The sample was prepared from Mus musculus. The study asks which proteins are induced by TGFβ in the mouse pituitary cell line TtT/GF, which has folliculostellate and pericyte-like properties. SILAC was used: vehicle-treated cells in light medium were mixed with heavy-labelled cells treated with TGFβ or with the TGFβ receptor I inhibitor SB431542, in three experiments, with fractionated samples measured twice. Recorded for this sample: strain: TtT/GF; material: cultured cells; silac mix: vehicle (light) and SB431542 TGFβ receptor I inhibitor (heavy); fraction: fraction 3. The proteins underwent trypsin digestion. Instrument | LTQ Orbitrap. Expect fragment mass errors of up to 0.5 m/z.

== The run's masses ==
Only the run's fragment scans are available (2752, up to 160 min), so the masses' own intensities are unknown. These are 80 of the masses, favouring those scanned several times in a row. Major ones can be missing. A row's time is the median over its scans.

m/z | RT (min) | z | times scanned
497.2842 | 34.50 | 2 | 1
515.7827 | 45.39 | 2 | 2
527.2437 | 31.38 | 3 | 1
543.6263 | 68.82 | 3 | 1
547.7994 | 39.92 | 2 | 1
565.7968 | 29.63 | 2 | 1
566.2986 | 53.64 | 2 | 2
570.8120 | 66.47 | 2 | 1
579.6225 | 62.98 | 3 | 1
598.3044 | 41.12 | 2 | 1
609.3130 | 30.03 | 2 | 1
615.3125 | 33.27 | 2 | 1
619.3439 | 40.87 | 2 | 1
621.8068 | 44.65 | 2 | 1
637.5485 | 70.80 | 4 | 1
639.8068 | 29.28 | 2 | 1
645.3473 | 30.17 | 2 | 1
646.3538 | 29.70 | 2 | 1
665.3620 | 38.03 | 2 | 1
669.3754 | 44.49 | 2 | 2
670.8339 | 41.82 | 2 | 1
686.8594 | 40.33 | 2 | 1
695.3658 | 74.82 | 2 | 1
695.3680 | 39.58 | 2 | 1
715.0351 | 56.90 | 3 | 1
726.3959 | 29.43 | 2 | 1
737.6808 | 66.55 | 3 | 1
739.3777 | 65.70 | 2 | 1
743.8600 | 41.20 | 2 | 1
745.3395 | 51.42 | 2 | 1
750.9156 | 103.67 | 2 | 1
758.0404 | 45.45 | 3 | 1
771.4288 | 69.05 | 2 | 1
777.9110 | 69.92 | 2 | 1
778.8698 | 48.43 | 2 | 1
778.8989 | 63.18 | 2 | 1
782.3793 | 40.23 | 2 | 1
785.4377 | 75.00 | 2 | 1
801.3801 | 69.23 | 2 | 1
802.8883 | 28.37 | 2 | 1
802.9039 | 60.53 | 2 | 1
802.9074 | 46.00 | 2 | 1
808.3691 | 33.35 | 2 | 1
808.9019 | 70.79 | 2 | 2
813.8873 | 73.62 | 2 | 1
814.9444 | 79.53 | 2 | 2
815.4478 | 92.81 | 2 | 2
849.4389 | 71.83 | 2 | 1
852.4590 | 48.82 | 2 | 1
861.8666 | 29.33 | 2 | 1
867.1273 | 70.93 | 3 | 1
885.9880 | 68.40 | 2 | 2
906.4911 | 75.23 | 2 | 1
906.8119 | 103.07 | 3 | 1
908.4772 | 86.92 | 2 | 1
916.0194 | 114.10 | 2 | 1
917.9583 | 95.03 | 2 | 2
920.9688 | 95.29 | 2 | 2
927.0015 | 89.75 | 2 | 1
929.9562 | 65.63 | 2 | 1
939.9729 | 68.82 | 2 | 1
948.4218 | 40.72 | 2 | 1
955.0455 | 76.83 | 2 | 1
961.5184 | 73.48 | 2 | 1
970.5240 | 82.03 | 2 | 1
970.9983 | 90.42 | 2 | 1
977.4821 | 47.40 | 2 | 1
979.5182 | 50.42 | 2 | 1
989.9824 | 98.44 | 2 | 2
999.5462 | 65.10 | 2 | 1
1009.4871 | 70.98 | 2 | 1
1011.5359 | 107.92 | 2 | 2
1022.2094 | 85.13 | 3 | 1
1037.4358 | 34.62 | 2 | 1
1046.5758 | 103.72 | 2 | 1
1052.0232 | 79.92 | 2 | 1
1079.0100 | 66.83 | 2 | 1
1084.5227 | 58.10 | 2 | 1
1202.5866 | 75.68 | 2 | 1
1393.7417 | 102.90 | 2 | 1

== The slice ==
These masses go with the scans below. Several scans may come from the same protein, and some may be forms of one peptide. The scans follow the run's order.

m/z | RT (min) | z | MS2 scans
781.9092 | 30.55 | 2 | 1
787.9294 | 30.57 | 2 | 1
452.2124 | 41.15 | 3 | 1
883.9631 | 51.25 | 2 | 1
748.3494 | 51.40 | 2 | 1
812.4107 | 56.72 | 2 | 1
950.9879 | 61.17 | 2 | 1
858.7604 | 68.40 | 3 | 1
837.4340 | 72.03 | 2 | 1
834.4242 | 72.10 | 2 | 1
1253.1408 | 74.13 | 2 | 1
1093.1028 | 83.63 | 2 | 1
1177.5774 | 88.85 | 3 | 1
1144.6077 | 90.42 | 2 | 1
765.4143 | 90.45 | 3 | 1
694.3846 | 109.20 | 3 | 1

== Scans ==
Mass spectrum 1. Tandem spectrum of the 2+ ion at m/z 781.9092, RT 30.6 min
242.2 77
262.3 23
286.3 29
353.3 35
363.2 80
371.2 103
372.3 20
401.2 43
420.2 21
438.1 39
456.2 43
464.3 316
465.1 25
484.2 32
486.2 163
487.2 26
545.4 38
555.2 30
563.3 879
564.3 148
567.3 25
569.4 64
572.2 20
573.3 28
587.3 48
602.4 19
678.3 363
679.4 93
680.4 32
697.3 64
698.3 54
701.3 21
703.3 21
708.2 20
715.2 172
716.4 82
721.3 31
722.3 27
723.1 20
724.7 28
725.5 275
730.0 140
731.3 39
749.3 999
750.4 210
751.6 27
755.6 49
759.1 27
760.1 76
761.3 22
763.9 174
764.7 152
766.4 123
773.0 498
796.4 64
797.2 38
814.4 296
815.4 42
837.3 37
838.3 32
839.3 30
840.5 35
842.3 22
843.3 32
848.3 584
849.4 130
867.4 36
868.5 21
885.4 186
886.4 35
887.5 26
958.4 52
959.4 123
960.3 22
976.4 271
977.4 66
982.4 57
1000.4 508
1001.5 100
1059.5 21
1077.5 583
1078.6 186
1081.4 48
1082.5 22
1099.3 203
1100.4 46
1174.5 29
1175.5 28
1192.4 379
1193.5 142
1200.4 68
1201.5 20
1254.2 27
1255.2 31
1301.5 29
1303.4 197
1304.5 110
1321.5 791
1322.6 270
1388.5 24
Fragment annotation:
y3 +TSR	363.2
y4 +T	464.3
y5 +V	563.3
y6 +D	678.3
y7 +A	749.3
y8 +V	848.3
y9 +Q	976.4
y10 +T	1077.5
y11 +D	1192.4
y12 +E	1321.5
y13++ +K	725.5
b2 +LK	242.2
b3 +E	371.2
b4 +D	486.2
b5 +T	587.3
b6 +Q	715.2
b7 +V	814.4
b8 +A	885.4
b9 +D	1000.4
y7-H2O	731.3
y9-H2O	958.4
y9-NH3	959.4
y10-H2O	1059.5
y11-H2O	1174.5
b3-H2O	353.3
b6-H2O	697.3
b7-H2O	796.4
b8-H2O	867.4
b9-H2O	982.4
b10-H2O	1081.4
prec-H2O++	773.0
b3 isotope	372.3
y4 isotope	465.1
b4 isotope	487.2
y5 isotope	564.3
y6 isotope	679.4
b6 isotope	716.4
y7 isotope	750.4
b7-H2O isotope	797.2
b7 isotope	815.4
y8 isotope	849.4
b8 isotope	886.4
y9-NH3 isotope	960.3
y9 isotope	977.4
b9 isotope	1001.5
y10 isotope	1078.6
y11 isotope	1193.5
y12 isotope	1322.6
Candidate: LKEDTQVADVTTSR
Est. probability: 0.99
From: Fatty acid synthase (Fasn, P19096)

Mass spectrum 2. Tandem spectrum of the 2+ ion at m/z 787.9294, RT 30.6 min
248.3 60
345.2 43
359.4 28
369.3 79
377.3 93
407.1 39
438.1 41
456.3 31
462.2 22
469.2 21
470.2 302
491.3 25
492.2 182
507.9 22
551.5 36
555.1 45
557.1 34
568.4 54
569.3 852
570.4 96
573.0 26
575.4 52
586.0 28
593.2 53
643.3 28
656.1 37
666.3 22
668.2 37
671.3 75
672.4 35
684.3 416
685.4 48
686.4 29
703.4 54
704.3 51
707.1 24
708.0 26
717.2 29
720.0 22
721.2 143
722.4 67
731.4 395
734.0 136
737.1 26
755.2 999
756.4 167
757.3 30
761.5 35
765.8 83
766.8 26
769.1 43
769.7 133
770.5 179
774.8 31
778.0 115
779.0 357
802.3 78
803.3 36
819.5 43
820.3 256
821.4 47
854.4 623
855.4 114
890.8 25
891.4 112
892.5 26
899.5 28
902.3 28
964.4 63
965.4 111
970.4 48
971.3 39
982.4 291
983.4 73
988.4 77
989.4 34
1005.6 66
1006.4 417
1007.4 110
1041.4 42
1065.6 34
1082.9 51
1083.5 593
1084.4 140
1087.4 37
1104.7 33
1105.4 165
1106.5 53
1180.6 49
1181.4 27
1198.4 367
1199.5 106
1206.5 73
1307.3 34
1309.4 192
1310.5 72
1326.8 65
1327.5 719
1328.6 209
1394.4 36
Fragment annotation:
y4	470.2
y5 +V	569.3
y6 +D	684.3
y7 +A	755.2
y8 +V	854.4
y9 +Q	982.4
y10 +T	1083.5
y11 +D	1198.4
y12 +E	1327.5
y13++ +K(+6)	731.4
b3 +LK(+6)E	377.3
b4 +D	492.2
b5 +T	593.2
b6 +Q	721.2
b7 +V	820.3
b8 +A	891.4
b9 +D	1006.4
b10 +V	1105.4
b11 +T	1206.5
y9-H2O	964.4
y9-NH3	965.4
y11-H2O	1180.6
b7-H2O	802.3
b9-H2O	988.4
b10-H2O	1087.4
prec-H2O++	779.0
y5 isotope	570.4
y6 isotope	685.4
b6 isotope	722.4
y7 isotope	756.4
b7 isotope	821.4
y8 isotope	855.4
b8 isotope	892.5
y9 isotope	983.4
b9 isotope	1007.4
y10 isotope	1084.4
b10 isotope	1106.5
y11 isotope	1199.5
y12 isotope	1328.6
Candidate: LK(+6)EDTQVADVTTSR(+6)
Est. probability: 0.99
From: Fatty acid synthase (Fasn, P19096)

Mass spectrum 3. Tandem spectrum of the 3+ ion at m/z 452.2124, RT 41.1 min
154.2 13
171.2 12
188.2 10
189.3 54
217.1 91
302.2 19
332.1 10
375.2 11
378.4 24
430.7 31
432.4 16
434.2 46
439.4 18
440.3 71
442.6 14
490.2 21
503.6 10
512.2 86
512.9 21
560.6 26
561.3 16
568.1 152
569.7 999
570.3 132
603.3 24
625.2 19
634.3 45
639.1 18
Fragment annotation:
y4	490.2
y5 +L	603.3
y8++ +C(cam)FI	512.2
y9++ +D	569.7
y10++ +E	634.3
b2 +SE	217.1
Candidate: SEDC(cam)FILDHGR(+6)
Est. probability: 0.99
From: Gelsolin (Gsn, P13020)

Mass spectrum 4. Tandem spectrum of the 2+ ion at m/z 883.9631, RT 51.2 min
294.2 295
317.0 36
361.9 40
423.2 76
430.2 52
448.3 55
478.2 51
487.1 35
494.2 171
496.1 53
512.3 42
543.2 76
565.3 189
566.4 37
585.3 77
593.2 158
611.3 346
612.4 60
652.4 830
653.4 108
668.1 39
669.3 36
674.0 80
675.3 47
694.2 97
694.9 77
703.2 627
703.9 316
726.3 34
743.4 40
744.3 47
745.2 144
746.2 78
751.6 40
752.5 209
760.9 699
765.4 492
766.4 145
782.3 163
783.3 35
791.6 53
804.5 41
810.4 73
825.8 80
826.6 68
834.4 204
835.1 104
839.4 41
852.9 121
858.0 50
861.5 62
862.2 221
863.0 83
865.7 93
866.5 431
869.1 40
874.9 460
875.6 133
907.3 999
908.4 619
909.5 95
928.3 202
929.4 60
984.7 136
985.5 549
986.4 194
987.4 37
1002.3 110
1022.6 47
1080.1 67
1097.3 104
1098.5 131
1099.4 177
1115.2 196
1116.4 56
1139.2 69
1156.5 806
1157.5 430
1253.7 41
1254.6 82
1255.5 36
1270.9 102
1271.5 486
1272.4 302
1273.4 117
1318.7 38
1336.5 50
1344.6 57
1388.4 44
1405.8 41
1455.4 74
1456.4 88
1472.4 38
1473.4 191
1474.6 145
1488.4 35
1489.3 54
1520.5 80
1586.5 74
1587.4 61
Fragment annotation:
y2 +LR(+6)	294.2
y3 +E	423.2
y4 +A	494.2
y5 +A	565.3
y6 +S	652.4
y7 +I	765.4
y8 +Y	928.3
y9 +G	985.5
y10 +N	1099.4
y11 +G	1156.5
y12 +D	1271.5
y13 +K(+6)	1405.8
y13++	703.2
y14 +D	1520.5
y14++	760.9
y15++ +F	834.4
b3 +VFD	361.9
b4 +K(+6)	496.1
b5 +D	611.3
b6 +G	668.1
b7 +N	782.3
b8 +G	839.4
b9 +Y	1002.3
b10 +I	1115.2
b13 +SAA	1344.6
b14 +E	1473.4
b4-H2O	478.2
b5-H2O	593.2
b10-H2O	1097.3
b10-NH3	1098.5
prec-H2O++	874.9
y5 isotope	566.4
b5 isotope	612.4
y6 isotope	653.4
y7 isotope	766.4
b7 isotope	783.3
y8 isotope	929.4
y9 isotope	986.4
b10 isotope	1116.4
y11 isotope	1157.5
y12 isotope	1272.4
b14 isotope	1474.6
Candidate: VFDK(+6)DGNGYISAAELR(+6)
Est. probability: 0.99
From: Calmodulin-1 (Calm1, P0DP26)

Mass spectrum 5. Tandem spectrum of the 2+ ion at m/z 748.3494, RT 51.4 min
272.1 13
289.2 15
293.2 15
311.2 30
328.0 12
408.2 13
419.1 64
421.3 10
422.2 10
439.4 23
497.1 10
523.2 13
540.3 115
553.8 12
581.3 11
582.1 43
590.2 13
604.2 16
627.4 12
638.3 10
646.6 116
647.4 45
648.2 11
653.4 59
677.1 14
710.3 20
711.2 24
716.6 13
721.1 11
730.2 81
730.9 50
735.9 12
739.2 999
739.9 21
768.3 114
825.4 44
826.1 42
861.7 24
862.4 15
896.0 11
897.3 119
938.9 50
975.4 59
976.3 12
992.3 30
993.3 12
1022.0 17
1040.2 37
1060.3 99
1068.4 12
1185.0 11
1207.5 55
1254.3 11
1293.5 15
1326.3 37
Fragment annotation:
y3 +GTK(+6)	311.2
y4 +Q	439.4
y5 +T	540.3
y6 +I	653.4
y7 +D	768.3
y8 +E	897.3
y9 +Y	1060.3
y10 +F	1207.5
b3-NH3	419.1
b4-NH3	582.1
b5-NH3	711.2
b6-H2O	825.4
b6-NH3	826.1
b8-NH3	1040.2
b11-NH3	1326.3
prec-H2O++	739.2
Candidate: QC(cam)FYEDITQGTK(+6)
Est. probability: 0.99
From: Transmembrane emp24 domain-containing protein 7 (Tmed7, D3YZZ5)

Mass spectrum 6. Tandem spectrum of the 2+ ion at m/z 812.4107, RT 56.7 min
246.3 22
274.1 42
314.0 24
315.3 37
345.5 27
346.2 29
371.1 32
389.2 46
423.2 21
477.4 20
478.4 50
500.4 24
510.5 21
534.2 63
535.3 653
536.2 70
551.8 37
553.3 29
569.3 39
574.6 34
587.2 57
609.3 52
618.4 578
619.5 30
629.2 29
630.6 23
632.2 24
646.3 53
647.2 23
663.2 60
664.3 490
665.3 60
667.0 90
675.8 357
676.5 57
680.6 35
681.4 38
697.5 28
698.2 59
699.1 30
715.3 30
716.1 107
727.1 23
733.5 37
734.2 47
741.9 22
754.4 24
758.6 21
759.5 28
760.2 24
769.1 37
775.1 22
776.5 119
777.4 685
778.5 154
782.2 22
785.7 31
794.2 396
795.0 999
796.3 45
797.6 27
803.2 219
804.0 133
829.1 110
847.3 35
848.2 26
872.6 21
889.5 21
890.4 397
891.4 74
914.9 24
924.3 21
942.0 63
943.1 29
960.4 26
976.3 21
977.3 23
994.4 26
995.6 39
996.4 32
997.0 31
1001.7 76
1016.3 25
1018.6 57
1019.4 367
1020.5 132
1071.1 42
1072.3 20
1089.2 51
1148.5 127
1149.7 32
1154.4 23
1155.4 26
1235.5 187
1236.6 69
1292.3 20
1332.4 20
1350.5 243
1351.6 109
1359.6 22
Fragment annotation:
y4	535.3
y5 +E	664.3
y6 +L	777.4
y7 +I	890.4
y8 +E	1019.4
y9 +E	1148.5
y10 +S	1235.5
y10++	618.4
y11 +D	1350.5
y11++	675.8
b2 +SW	274.1
b6	734.2
b7 +I	847.3
b8 +L	960.4
b9 +E	1089.2
y11-H2O++	667.0
b5-H2O	587.2
b6-H2O	716.1
b7-H2O	829.1
prec-H2O++	803.2
y4 isotope	536.2
y5 isotope	665.3
y6 isotope	778.5
y7 isotope	891.4
y8 isotope	1020.5
y9 isotope	1149.7
y10 isotope	1236.6
y11 isotope	1351.6
Candidate: SWDSEEILEGYK(+6)R(+6)
Est. probability: 0.99
From: Asparagine--tRNA ligase, cytoplasmic (Nars1, Q8BP47)

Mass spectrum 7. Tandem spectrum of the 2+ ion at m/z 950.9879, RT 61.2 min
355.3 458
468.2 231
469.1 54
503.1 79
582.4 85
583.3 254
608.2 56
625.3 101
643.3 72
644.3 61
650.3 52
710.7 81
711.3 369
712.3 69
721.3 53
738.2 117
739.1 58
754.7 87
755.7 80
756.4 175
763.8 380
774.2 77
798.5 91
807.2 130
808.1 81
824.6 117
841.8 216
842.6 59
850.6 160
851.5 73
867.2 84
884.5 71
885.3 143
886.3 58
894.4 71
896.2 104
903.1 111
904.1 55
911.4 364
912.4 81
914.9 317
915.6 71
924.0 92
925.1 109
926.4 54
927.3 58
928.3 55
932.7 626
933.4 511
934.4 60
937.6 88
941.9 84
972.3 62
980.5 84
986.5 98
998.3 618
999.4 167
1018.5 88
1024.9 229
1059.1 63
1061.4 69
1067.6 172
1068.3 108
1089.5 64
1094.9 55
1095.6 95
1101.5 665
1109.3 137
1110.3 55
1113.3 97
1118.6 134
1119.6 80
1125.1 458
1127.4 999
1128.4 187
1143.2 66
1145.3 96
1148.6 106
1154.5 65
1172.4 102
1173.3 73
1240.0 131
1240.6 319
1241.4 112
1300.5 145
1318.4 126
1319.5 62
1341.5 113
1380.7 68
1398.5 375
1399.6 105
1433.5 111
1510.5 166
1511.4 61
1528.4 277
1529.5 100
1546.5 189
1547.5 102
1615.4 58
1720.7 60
Fragment annotation:
y3 +SSR(+6)	355.3
y4 +I	468.2
y5 +D	583.3
y6 +Q	711.3
y7 +L	824.6
y8 +S	911.4
y9 +S	998.3
y10 +E	1127.4
y11 +I	1240.6
y12 +T	1341.5
y13 +G	1398.5
y14++ +Q	763.8
b5	503.1
b8 +GTI	774.2
b13	1318.4
b14 +D	1433.5
b17 +ISS	1720.7
y9-H2O	980.5
y13-H2O	1380.7
b7-H2O	643.3
b8-H2O	756.4
b9-H2O	885.3
b10-H2O	972.3
b12-H2O	1172.4
b13-H2O	1300.5
y15++ or y7-NH3	807.2
prec-H2O++	941.9
y4 isotope	469.1
y6 isotope	712.3
y8 isotope	912.4
y9 isotope	999.4
y10 isotope	1128.4
b12-H2O isotope	1173.3
y11 isotope	1241.4
b13 isotope	1319.5
y13 isotope	1399.6
Candidate: LSSSQGTIESSLQDISSR(+6)
Est. probability: 0.99
From: Serine/threonine-protein kinase TBK1 (Tbk1, Q9WUN2)

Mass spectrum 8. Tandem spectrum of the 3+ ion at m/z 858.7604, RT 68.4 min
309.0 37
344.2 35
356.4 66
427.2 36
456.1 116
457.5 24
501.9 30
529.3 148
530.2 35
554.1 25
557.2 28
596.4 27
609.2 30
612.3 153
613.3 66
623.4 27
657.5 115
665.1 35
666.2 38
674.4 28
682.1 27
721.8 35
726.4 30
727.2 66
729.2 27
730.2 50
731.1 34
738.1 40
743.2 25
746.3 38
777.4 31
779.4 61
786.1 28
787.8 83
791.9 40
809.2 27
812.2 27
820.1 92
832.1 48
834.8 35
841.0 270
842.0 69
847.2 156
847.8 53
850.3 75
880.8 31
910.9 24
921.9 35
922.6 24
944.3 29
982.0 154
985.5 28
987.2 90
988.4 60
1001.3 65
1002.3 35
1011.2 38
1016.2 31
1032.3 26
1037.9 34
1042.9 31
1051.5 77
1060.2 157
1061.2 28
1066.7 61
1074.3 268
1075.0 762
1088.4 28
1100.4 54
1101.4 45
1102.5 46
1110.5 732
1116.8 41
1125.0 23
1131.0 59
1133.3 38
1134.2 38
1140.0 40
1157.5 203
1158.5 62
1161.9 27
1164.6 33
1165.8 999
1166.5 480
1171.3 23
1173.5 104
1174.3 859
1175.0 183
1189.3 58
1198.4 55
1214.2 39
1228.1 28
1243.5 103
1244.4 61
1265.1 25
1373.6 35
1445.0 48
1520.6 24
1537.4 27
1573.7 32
Fragment annotation:
y2 +QR(+6)	309.0
y3 +F	456.1
y5 +GV	612.3
y6 +D	727.2
y10	1243.5
y17++	1074.3
y18++ +A	1110.5
y19++ +Q	1174.3
b4	427.2
b9	1032.3
b13	1573.7
b13++	787.8
b16++ +C(cam)ND	982.0
b18++ +GV	1060.2
b11-H2O++	657.5
y5 isotope	613.3
y10 isotope	1244.4
Candidate: VQQAPIEEHWIIEC(cam)NDGVFQR(+6)
Est. probability: 0.99
From: Guanidinoacetate N-methyltransferase (Gamt, O35969)

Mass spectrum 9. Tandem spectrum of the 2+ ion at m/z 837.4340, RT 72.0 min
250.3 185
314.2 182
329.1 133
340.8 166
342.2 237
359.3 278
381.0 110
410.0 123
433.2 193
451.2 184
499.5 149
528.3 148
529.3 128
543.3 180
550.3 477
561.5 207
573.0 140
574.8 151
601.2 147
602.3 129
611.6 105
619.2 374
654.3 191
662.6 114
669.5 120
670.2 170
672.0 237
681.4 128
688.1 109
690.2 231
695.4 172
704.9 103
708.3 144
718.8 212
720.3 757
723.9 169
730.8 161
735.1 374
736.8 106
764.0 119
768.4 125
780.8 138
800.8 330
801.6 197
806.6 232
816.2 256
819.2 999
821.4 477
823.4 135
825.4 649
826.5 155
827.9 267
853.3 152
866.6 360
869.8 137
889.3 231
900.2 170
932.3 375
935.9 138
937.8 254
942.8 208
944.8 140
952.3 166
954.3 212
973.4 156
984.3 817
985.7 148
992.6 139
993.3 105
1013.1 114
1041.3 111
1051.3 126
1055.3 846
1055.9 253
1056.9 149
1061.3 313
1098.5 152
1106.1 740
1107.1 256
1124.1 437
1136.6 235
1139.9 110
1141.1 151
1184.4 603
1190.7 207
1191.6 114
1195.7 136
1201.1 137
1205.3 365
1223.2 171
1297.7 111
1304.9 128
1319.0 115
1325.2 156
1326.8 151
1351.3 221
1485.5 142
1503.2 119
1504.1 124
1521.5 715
Fragment annotation:
y4	451.2
y5 +V	550.3
y7 +GI	720.3
y8 +T	821.4
y9 +Y	984.3
y10 +A	1055.3
y10++	528.3
y11 +E	1184.4
y12 +L	1297.7
b5	619.2
b6 +A	690.2
b7 +Y	853.3
b8 +T	954.3
b10 +GI	1124.1
b11 +V	1223.2
b12 +Q	1351.3
b14 +GL	1521.5
y4-H2O	433.2
b5-H2O	601.2
b6-H2O	672.0
b9-H2O	993.3
Candidate: ESC(cam)LEAYTGIVQGLK(+6)
Est. probability: 0.99
From: Importin subunit beta-1 (Kpnb1, P70168)

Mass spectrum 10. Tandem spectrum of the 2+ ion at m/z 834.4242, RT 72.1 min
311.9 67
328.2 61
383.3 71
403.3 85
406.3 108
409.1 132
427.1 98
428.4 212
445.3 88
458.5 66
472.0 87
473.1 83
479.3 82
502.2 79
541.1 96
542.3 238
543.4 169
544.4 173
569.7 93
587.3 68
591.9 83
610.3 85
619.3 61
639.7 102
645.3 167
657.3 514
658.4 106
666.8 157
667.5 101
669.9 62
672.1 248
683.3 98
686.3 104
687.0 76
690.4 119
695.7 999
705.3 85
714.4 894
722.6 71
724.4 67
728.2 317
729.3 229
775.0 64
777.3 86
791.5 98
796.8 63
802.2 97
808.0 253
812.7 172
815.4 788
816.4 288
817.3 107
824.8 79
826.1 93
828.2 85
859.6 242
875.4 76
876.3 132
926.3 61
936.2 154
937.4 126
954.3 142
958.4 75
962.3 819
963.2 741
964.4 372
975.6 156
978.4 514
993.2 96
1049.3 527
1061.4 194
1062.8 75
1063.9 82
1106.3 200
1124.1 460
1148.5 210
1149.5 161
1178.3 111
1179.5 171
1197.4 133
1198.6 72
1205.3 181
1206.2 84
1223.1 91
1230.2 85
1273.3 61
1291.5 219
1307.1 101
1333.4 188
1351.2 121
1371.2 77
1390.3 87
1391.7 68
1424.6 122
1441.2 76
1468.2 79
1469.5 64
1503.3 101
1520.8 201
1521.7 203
Against scan 9, this peptide measures about 6.02 Da lighter. Shared peaks include scan 9's b5, b8 and b10. Moved by the same mass: that scan's y4 to 445.3, y5 to 544.4, y7 to 714.4, y8 to 815.4, y9 to 978.4.
Fragment annotation:
y4	445.3
y5 +V	544.4
y6 +I	657.3
y7 +G	714.4
y8 +T	815.4
y9 +Y	978.4
y10 +A	1049.3
y11 +E	1178.3
y12 +L	1291.5
b5	619.3
b8 +AYT	954.3
b10 +GI	1124.1
y4-H2O	427.1
b4-H2O	472.0
b6-H2O	672.1
b8-H2O	936.2
b9-H2O	993.2
b10-H2O	1106.3
b12-H2O	1333.4
a8	926.3
y6 isotope	658.4
y8 isotope	816.4
Candidate: ESC(cam)LEAYTGIVQGLK
Est. probability: 0.99
From: Importin subunit beta-1 (Kpnb1, P70168)

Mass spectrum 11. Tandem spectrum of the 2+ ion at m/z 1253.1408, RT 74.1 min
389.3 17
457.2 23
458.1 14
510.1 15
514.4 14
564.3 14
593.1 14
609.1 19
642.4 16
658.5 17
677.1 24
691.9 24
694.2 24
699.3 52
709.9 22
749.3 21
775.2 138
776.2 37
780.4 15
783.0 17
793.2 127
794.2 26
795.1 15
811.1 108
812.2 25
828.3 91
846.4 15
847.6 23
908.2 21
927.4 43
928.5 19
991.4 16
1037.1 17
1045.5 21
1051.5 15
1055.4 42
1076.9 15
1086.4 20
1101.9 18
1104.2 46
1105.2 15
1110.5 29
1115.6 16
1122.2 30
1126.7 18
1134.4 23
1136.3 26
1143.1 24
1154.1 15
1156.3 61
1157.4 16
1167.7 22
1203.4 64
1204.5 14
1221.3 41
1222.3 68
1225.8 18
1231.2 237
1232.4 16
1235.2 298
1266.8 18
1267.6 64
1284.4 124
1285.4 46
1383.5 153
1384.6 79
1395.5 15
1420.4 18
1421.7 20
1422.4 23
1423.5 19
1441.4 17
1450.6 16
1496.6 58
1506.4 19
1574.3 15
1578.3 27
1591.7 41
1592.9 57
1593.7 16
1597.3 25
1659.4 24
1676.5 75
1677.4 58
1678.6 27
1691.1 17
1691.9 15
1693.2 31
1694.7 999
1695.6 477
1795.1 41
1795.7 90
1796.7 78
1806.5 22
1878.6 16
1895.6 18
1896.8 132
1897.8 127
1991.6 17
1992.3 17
Fragment annotation:
y7	699.3
y8 +E	828.3
y9 +V	927.4
y10 +Q	1055.4
y11 +T	1156.3
y12 +Q	1284.4
y13 +V	1383.5
y14 +L	1496.6
y16 +PT	1694.7
y17 +T	1795.7
y18 +T	1896.8
b7	811.1
b8 +P	908.2
b10 +TL	1122.2
b11 +V	1221.3
b16	1806.5
b7-H2O	793.2
b10-H2O	1104.2
b11-H2O	1203.4
a13	1422.4
b7-H2O isotope	794.2
b7 isotope	812.2
y9 isotope	928.5
b10-H2O isotope	1105.2
y11 isotope	1157.4
b11-H2O isotope	1204.5
y12 isotope	1285.4
y13 isotope	1384.6
y16 isotope	1695.6
y17 isotope	1796.7
y18 isotope	1897.8
Candidate: GYC(cam)EVTTPTLVQTQVEGGATLFK(+6)
Est. probability: 0.99
From: Asparagine--tRNA ligase, cytoplasmic (Nars1, Q8BP47)

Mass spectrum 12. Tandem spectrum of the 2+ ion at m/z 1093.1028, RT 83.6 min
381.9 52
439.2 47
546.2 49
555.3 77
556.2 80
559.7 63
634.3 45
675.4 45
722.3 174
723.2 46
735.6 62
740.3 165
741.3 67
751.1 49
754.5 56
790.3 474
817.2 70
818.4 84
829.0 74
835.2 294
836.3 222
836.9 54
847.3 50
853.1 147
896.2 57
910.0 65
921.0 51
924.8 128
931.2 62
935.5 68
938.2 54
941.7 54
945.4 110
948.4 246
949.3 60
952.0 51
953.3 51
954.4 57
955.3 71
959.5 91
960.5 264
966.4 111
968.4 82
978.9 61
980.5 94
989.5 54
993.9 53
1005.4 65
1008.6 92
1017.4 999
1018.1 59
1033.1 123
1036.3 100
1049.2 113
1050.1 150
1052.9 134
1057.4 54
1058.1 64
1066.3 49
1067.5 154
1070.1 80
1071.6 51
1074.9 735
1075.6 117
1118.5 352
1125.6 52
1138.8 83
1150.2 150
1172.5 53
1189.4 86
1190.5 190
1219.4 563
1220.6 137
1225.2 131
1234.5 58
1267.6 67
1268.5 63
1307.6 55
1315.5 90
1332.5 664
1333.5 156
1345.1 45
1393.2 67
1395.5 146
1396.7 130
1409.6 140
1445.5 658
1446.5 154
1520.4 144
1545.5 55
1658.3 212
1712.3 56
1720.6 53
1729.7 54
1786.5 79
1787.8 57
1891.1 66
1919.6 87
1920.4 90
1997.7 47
Fragment annotation:
y5	675.4
y6 +D	790.3
y8 +GI	960.5
y9 +G	1017.4
y10 +T	1118.5
y10++	559.7
y11 +T	1219.4
y12 +L	1332.5
y13 +I	1445.5
y16 +ANV	1729.7
y20++	1036.3
b8	740.3
b10 +IL	966.4
b11 +T	1067.5
b15	1395.5
b19	1919.6
y12-NH3	1315.5
b8-H2O	722.3
b10-H2O	948.4
b8 isotope	741.3
b10-H2O isotope	949.3
y11 isotope	1220.6
y12 isotope	1333.5
b15 isotope	1396.7
y13 isotope	1446.5
b19 isotope	1920.4
Candidate: ILATGANVILTTGGIDDMYLK(+6)
Est. probability: 0.99
From: T-complex protein 1 subunit alpha (Tcp1, P11983)

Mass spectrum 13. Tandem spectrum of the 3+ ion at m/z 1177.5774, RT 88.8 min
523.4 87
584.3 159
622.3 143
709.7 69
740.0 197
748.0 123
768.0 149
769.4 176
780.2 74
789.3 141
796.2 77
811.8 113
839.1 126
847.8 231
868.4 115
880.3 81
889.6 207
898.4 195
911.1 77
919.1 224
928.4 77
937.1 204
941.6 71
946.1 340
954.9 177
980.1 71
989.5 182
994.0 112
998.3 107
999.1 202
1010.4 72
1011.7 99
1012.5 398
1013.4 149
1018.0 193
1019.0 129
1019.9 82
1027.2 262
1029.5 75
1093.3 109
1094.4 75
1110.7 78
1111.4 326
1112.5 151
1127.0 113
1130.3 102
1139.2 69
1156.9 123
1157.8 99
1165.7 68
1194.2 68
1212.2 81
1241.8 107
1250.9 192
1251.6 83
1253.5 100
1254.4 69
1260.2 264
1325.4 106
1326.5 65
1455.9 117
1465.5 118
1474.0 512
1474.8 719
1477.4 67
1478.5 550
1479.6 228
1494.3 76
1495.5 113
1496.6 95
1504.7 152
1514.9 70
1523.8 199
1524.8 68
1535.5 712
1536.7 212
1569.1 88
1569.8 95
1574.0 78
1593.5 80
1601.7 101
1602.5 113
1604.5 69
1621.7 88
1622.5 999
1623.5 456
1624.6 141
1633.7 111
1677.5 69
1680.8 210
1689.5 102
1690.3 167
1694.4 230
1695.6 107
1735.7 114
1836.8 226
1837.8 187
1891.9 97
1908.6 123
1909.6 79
Fragment annotation:
y5	622.3
y6 +F	769.4
y8 +NE	1012.5
y9 +V	1111.4
y11 +AA	1253.5
y13 +PQ	1478.5
y14 +G	1535.5
y15 +S	1622.5
y15++	811.8
y16 +I	1735.7
y16++	868.4
y17 +T	1836.8
y17++	919.1
y23++	1241.8
y27++	1474.0
y28++ +V	1523.8
y30++ +GV	1601.7
b14	1494.3
b16 +TV	1694.4
b16++	847.8
b18 +TI	1908.6
b18++	954.9
b19++ +S	998.3
b20++ +G	1027.2
b22++ +PQ	1139.2
b25++ +AAV	1260.2
b29++	1504.7
b30++ +E	1569.1
b32++ +QL	1689.5
y7-H2O	880.3
y9-H2O	1093.3
b14-NH3	1477.4
b16-NH3	1677.5
b18-H2O++	946.1
b20-H2O++	1018.0
b22-H2O++	1130.3
b25-H2O++	1250.9
b29-H2O++	1495.5
b32-H2O++	1680.8
y7 or b17++	898.4
y8 isotope	1013.4
y9 isotope	1112.5
y11 isotope	1254.4
y13 isotope	1479.6
y14 isotope	1536.7
y15 isotope	1623.5
b16 isotope	1695.6
y17 isotope	1837.8
b18 isotope	1909.6
Candidate: C(cam)PAGVVPAC(cam)HNSEDTVTISGPQAAVNEFVEQLK(+6)
Est. probability: 0.99
From: Fatty acid synthase (Fasn, P19096)

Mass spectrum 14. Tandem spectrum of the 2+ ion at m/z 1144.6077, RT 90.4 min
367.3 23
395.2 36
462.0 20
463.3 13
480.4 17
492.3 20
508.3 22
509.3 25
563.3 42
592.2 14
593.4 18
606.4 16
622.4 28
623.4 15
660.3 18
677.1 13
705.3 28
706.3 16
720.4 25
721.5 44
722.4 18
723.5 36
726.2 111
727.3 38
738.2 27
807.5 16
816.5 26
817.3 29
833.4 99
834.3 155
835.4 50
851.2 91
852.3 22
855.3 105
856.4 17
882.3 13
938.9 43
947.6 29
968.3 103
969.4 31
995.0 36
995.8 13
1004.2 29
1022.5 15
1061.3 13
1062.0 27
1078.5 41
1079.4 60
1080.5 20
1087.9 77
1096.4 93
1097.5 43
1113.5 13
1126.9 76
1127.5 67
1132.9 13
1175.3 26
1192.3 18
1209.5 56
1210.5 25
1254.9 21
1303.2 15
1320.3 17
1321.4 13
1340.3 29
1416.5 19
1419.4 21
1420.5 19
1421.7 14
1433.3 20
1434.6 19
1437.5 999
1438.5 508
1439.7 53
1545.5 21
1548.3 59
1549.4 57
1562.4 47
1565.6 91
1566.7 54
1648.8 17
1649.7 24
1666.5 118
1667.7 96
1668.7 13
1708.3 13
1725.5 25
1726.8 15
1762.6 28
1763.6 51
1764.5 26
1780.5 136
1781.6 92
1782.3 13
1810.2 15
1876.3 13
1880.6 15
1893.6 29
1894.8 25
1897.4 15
Fragment annotation:
y4	462.0
y6 +YT	726.2
y7 +E	855.3
y8 +L	968.3
y9 +Q	1096.4
y10 +L	1209.5
y12 +PM	1437.5
y13 +Q	1565.6
y14 +T	1666.5
y15 +N	1780.5
y19++	1087.9
b4	395.2
b5 +L	508.3
b8 +NTQ	851.2
y14-NH3	1649.7
y15-NH3	1763.6
b7-H2O	705.3
b8-H2O	833.4
b8-NH3	834.3
y6 isotope	727.3
b8-NH3 isotope	835.4
b8 isotope	852.3
y7 isotope	856.4
y8 isotope	969.4
y9 isotope	1097.5
y10 isotope	1210.5
y12 isotope	1438.5
y13 isotope	1566.7
y15-NH3 isotope	1764.5
y15 isotope	1781.6
Candidate: IPALLNTQPMLQLEYTATDR
Est. probability: 0.99
From: Fatty acid synthase (Fasn, P19096)

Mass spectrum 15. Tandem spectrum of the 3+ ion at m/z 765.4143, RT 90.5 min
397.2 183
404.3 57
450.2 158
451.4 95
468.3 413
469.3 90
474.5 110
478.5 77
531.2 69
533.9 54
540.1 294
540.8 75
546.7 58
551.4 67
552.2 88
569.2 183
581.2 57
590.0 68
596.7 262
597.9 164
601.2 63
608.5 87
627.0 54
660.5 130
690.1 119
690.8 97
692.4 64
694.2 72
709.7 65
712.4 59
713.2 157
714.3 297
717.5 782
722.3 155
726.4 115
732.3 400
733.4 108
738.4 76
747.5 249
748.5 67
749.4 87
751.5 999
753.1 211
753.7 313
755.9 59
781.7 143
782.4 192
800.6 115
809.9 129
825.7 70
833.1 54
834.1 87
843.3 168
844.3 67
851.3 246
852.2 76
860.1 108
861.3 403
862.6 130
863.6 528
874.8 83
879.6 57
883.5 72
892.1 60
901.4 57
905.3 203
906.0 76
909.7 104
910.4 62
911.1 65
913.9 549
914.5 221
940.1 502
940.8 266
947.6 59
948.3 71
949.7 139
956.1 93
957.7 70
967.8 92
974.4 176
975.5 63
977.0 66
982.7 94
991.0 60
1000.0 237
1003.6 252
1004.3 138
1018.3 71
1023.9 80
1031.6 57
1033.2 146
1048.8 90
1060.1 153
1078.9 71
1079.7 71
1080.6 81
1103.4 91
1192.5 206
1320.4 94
Relative to scan 14, the neutral mass is about 6.02 Da heavier. Recurring here: scan 14's b8. Moved by the same mass: that scan's y4 to 468.3, y6 to 732.3, y7 to 861.3, y8 to 974.4.
Fragment annotation:
y3 +TDR(+6)	397.2
y4 +A	468.3
y5 +T	569.2
y6 +Y	732.3
y7 +E	861.3
y8 +L	974.4
y10++ +LQ	608.5
y12++ +PM	722.3
b8	851.3
b10++ +PM	540.1
b11 +L	1192.5
b11++	596.7
b13++ +QL	717.5
b15++ +EY	863.6
b16++ +T	913.9
b17++ +A	949.7
b18++ +T	1000.0
y4-H2O	450.2
y7-H2O	843.3
y5-NH3 or y9++	552.2
y4 isotope	469.3
y6 isotope	733.4
y7-H2O isotope	844.3
b8 isotope	852.2
y8 isotope	975.5
Candidate: IPALLNTQPMLQLEYTATDR(+6)
Est. probability: 0.99
From: Fatty acid synthase (Fasn, P19096)

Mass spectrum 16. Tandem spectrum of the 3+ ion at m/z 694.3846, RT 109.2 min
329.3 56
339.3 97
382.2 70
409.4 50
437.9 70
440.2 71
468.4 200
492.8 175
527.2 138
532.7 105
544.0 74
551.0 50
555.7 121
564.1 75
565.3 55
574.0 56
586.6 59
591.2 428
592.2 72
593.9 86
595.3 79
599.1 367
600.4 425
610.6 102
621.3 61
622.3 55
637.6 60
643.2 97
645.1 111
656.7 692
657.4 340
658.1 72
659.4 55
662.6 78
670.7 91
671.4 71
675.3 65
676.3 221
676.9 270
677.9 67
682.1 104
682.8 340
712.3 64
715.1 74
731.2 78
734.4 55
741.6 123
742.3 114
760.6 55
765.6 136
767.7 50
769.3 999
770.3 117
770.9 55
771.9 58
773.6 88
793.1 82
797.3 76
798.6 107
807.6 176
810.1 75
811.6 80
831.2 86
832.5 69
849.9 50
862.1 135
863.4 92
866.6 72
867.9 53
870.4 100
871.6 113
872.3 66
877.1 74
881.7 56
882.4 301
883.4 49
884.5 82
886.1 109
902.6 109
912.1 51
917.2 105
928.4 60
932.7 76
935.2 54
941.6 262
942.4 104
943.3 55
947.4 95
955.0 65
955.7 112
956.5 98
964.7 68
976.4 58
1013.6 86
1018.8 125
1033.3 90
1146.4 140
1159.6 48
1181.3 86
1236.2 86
Fragment annotation:
y3 +SVK(+6)	339.3
y4 +E	468.4
y5 +M	599.1
y6 +L	712.3
y7 +G	769.3
y8 +L	882.4
y16++	877.1
y17++ +E	941.6
b6	671.4
b9 +QLT	1013.6
b11++ +SV	600.4
b12++ +L	656.7
b14++ +GL	742.3
b15++ +M	807.6
b11-H2O++	591.2
b13-H2O++	676.3
y7 isotope	770.3
y8 isotope	883.4
Candidate: AQETLQQLTSVLGLMESVK(+6)
Est. probability: 0.99
From: Perilipin-3 (Plin3, Q9DBG5)

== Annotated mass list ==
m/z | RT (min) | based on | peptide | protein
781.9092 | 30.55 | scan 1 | LKEDTQVADVTTSR | Fasn
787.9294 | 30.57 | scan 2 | LK(+6)EDTQVADVTTSR(+6) | Fasn
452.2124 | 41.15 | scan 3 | SEDC(cam)FILDHGR(+6) | Gsn
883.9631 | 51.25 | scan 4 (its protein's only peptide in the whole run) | VFDK(+6)DGNGYISAAELR(+6) | Calm1 (rests on one peptide)
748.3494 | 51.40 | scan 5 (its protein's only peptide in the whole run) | QC(cam)FYEDITQGTK(+6) | Tmed7 (rests on one peptide)
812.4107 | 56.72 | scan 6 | SWDSEEILEGYK(+6)R(+6) | Nars1
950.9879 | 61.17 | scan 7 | LSSSQGTIESSLQDISSR(+6) | Tbk1
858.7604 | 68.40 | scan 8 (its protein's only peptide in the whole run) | VQQAPIEEHWIIEC(cam)NDGVFQR(+6) | Gamt (rests on one peptide)
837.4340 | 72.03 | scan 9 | ESC(cam)LEAYTGIVQGLK(+6) | Kpnb1
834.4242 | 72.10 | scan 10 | ESC(cam)LEAYTGIVQGLK | Kpnb1
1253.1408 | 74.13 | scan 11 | GYC(cam)EVTTPTLVQTQVEGGATLFK(+6) | Nars1
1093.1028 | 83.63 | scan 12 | ILATGANVILTTGGIDDMYLK(+6) | Tcp1
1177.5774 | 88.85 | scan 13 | C(cam)PAGVVPAC(cam)HNSEDTVTISGPQAAVNEFVEQLK(+6) | Fasn
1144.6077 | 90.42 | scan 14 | IPALLNTQPMLQLEYTATDR | Fasn
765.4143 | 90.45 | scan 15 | IPALLNTQPMLQLEYTATDR(+6) | Fasn
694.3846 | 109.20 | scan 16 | AQETLQQLTSVLGLMESVK(+6) | Plin3

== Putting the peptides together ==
- Scans 1, 2, 13, 14 and 15: 3 peptides of Fatty acid synthase (Fasn, P19096). These scans cover residues 634-666, 1070-1083 and 1251-1270 of its 2504 residues.
- Scans 6 and 11: 2 peptides of Asparagine--tRNA ligase, cytoplasmic (Nars1, Q8BP47). These scans cover residues 275-297 and 490-502 of its 559 residues.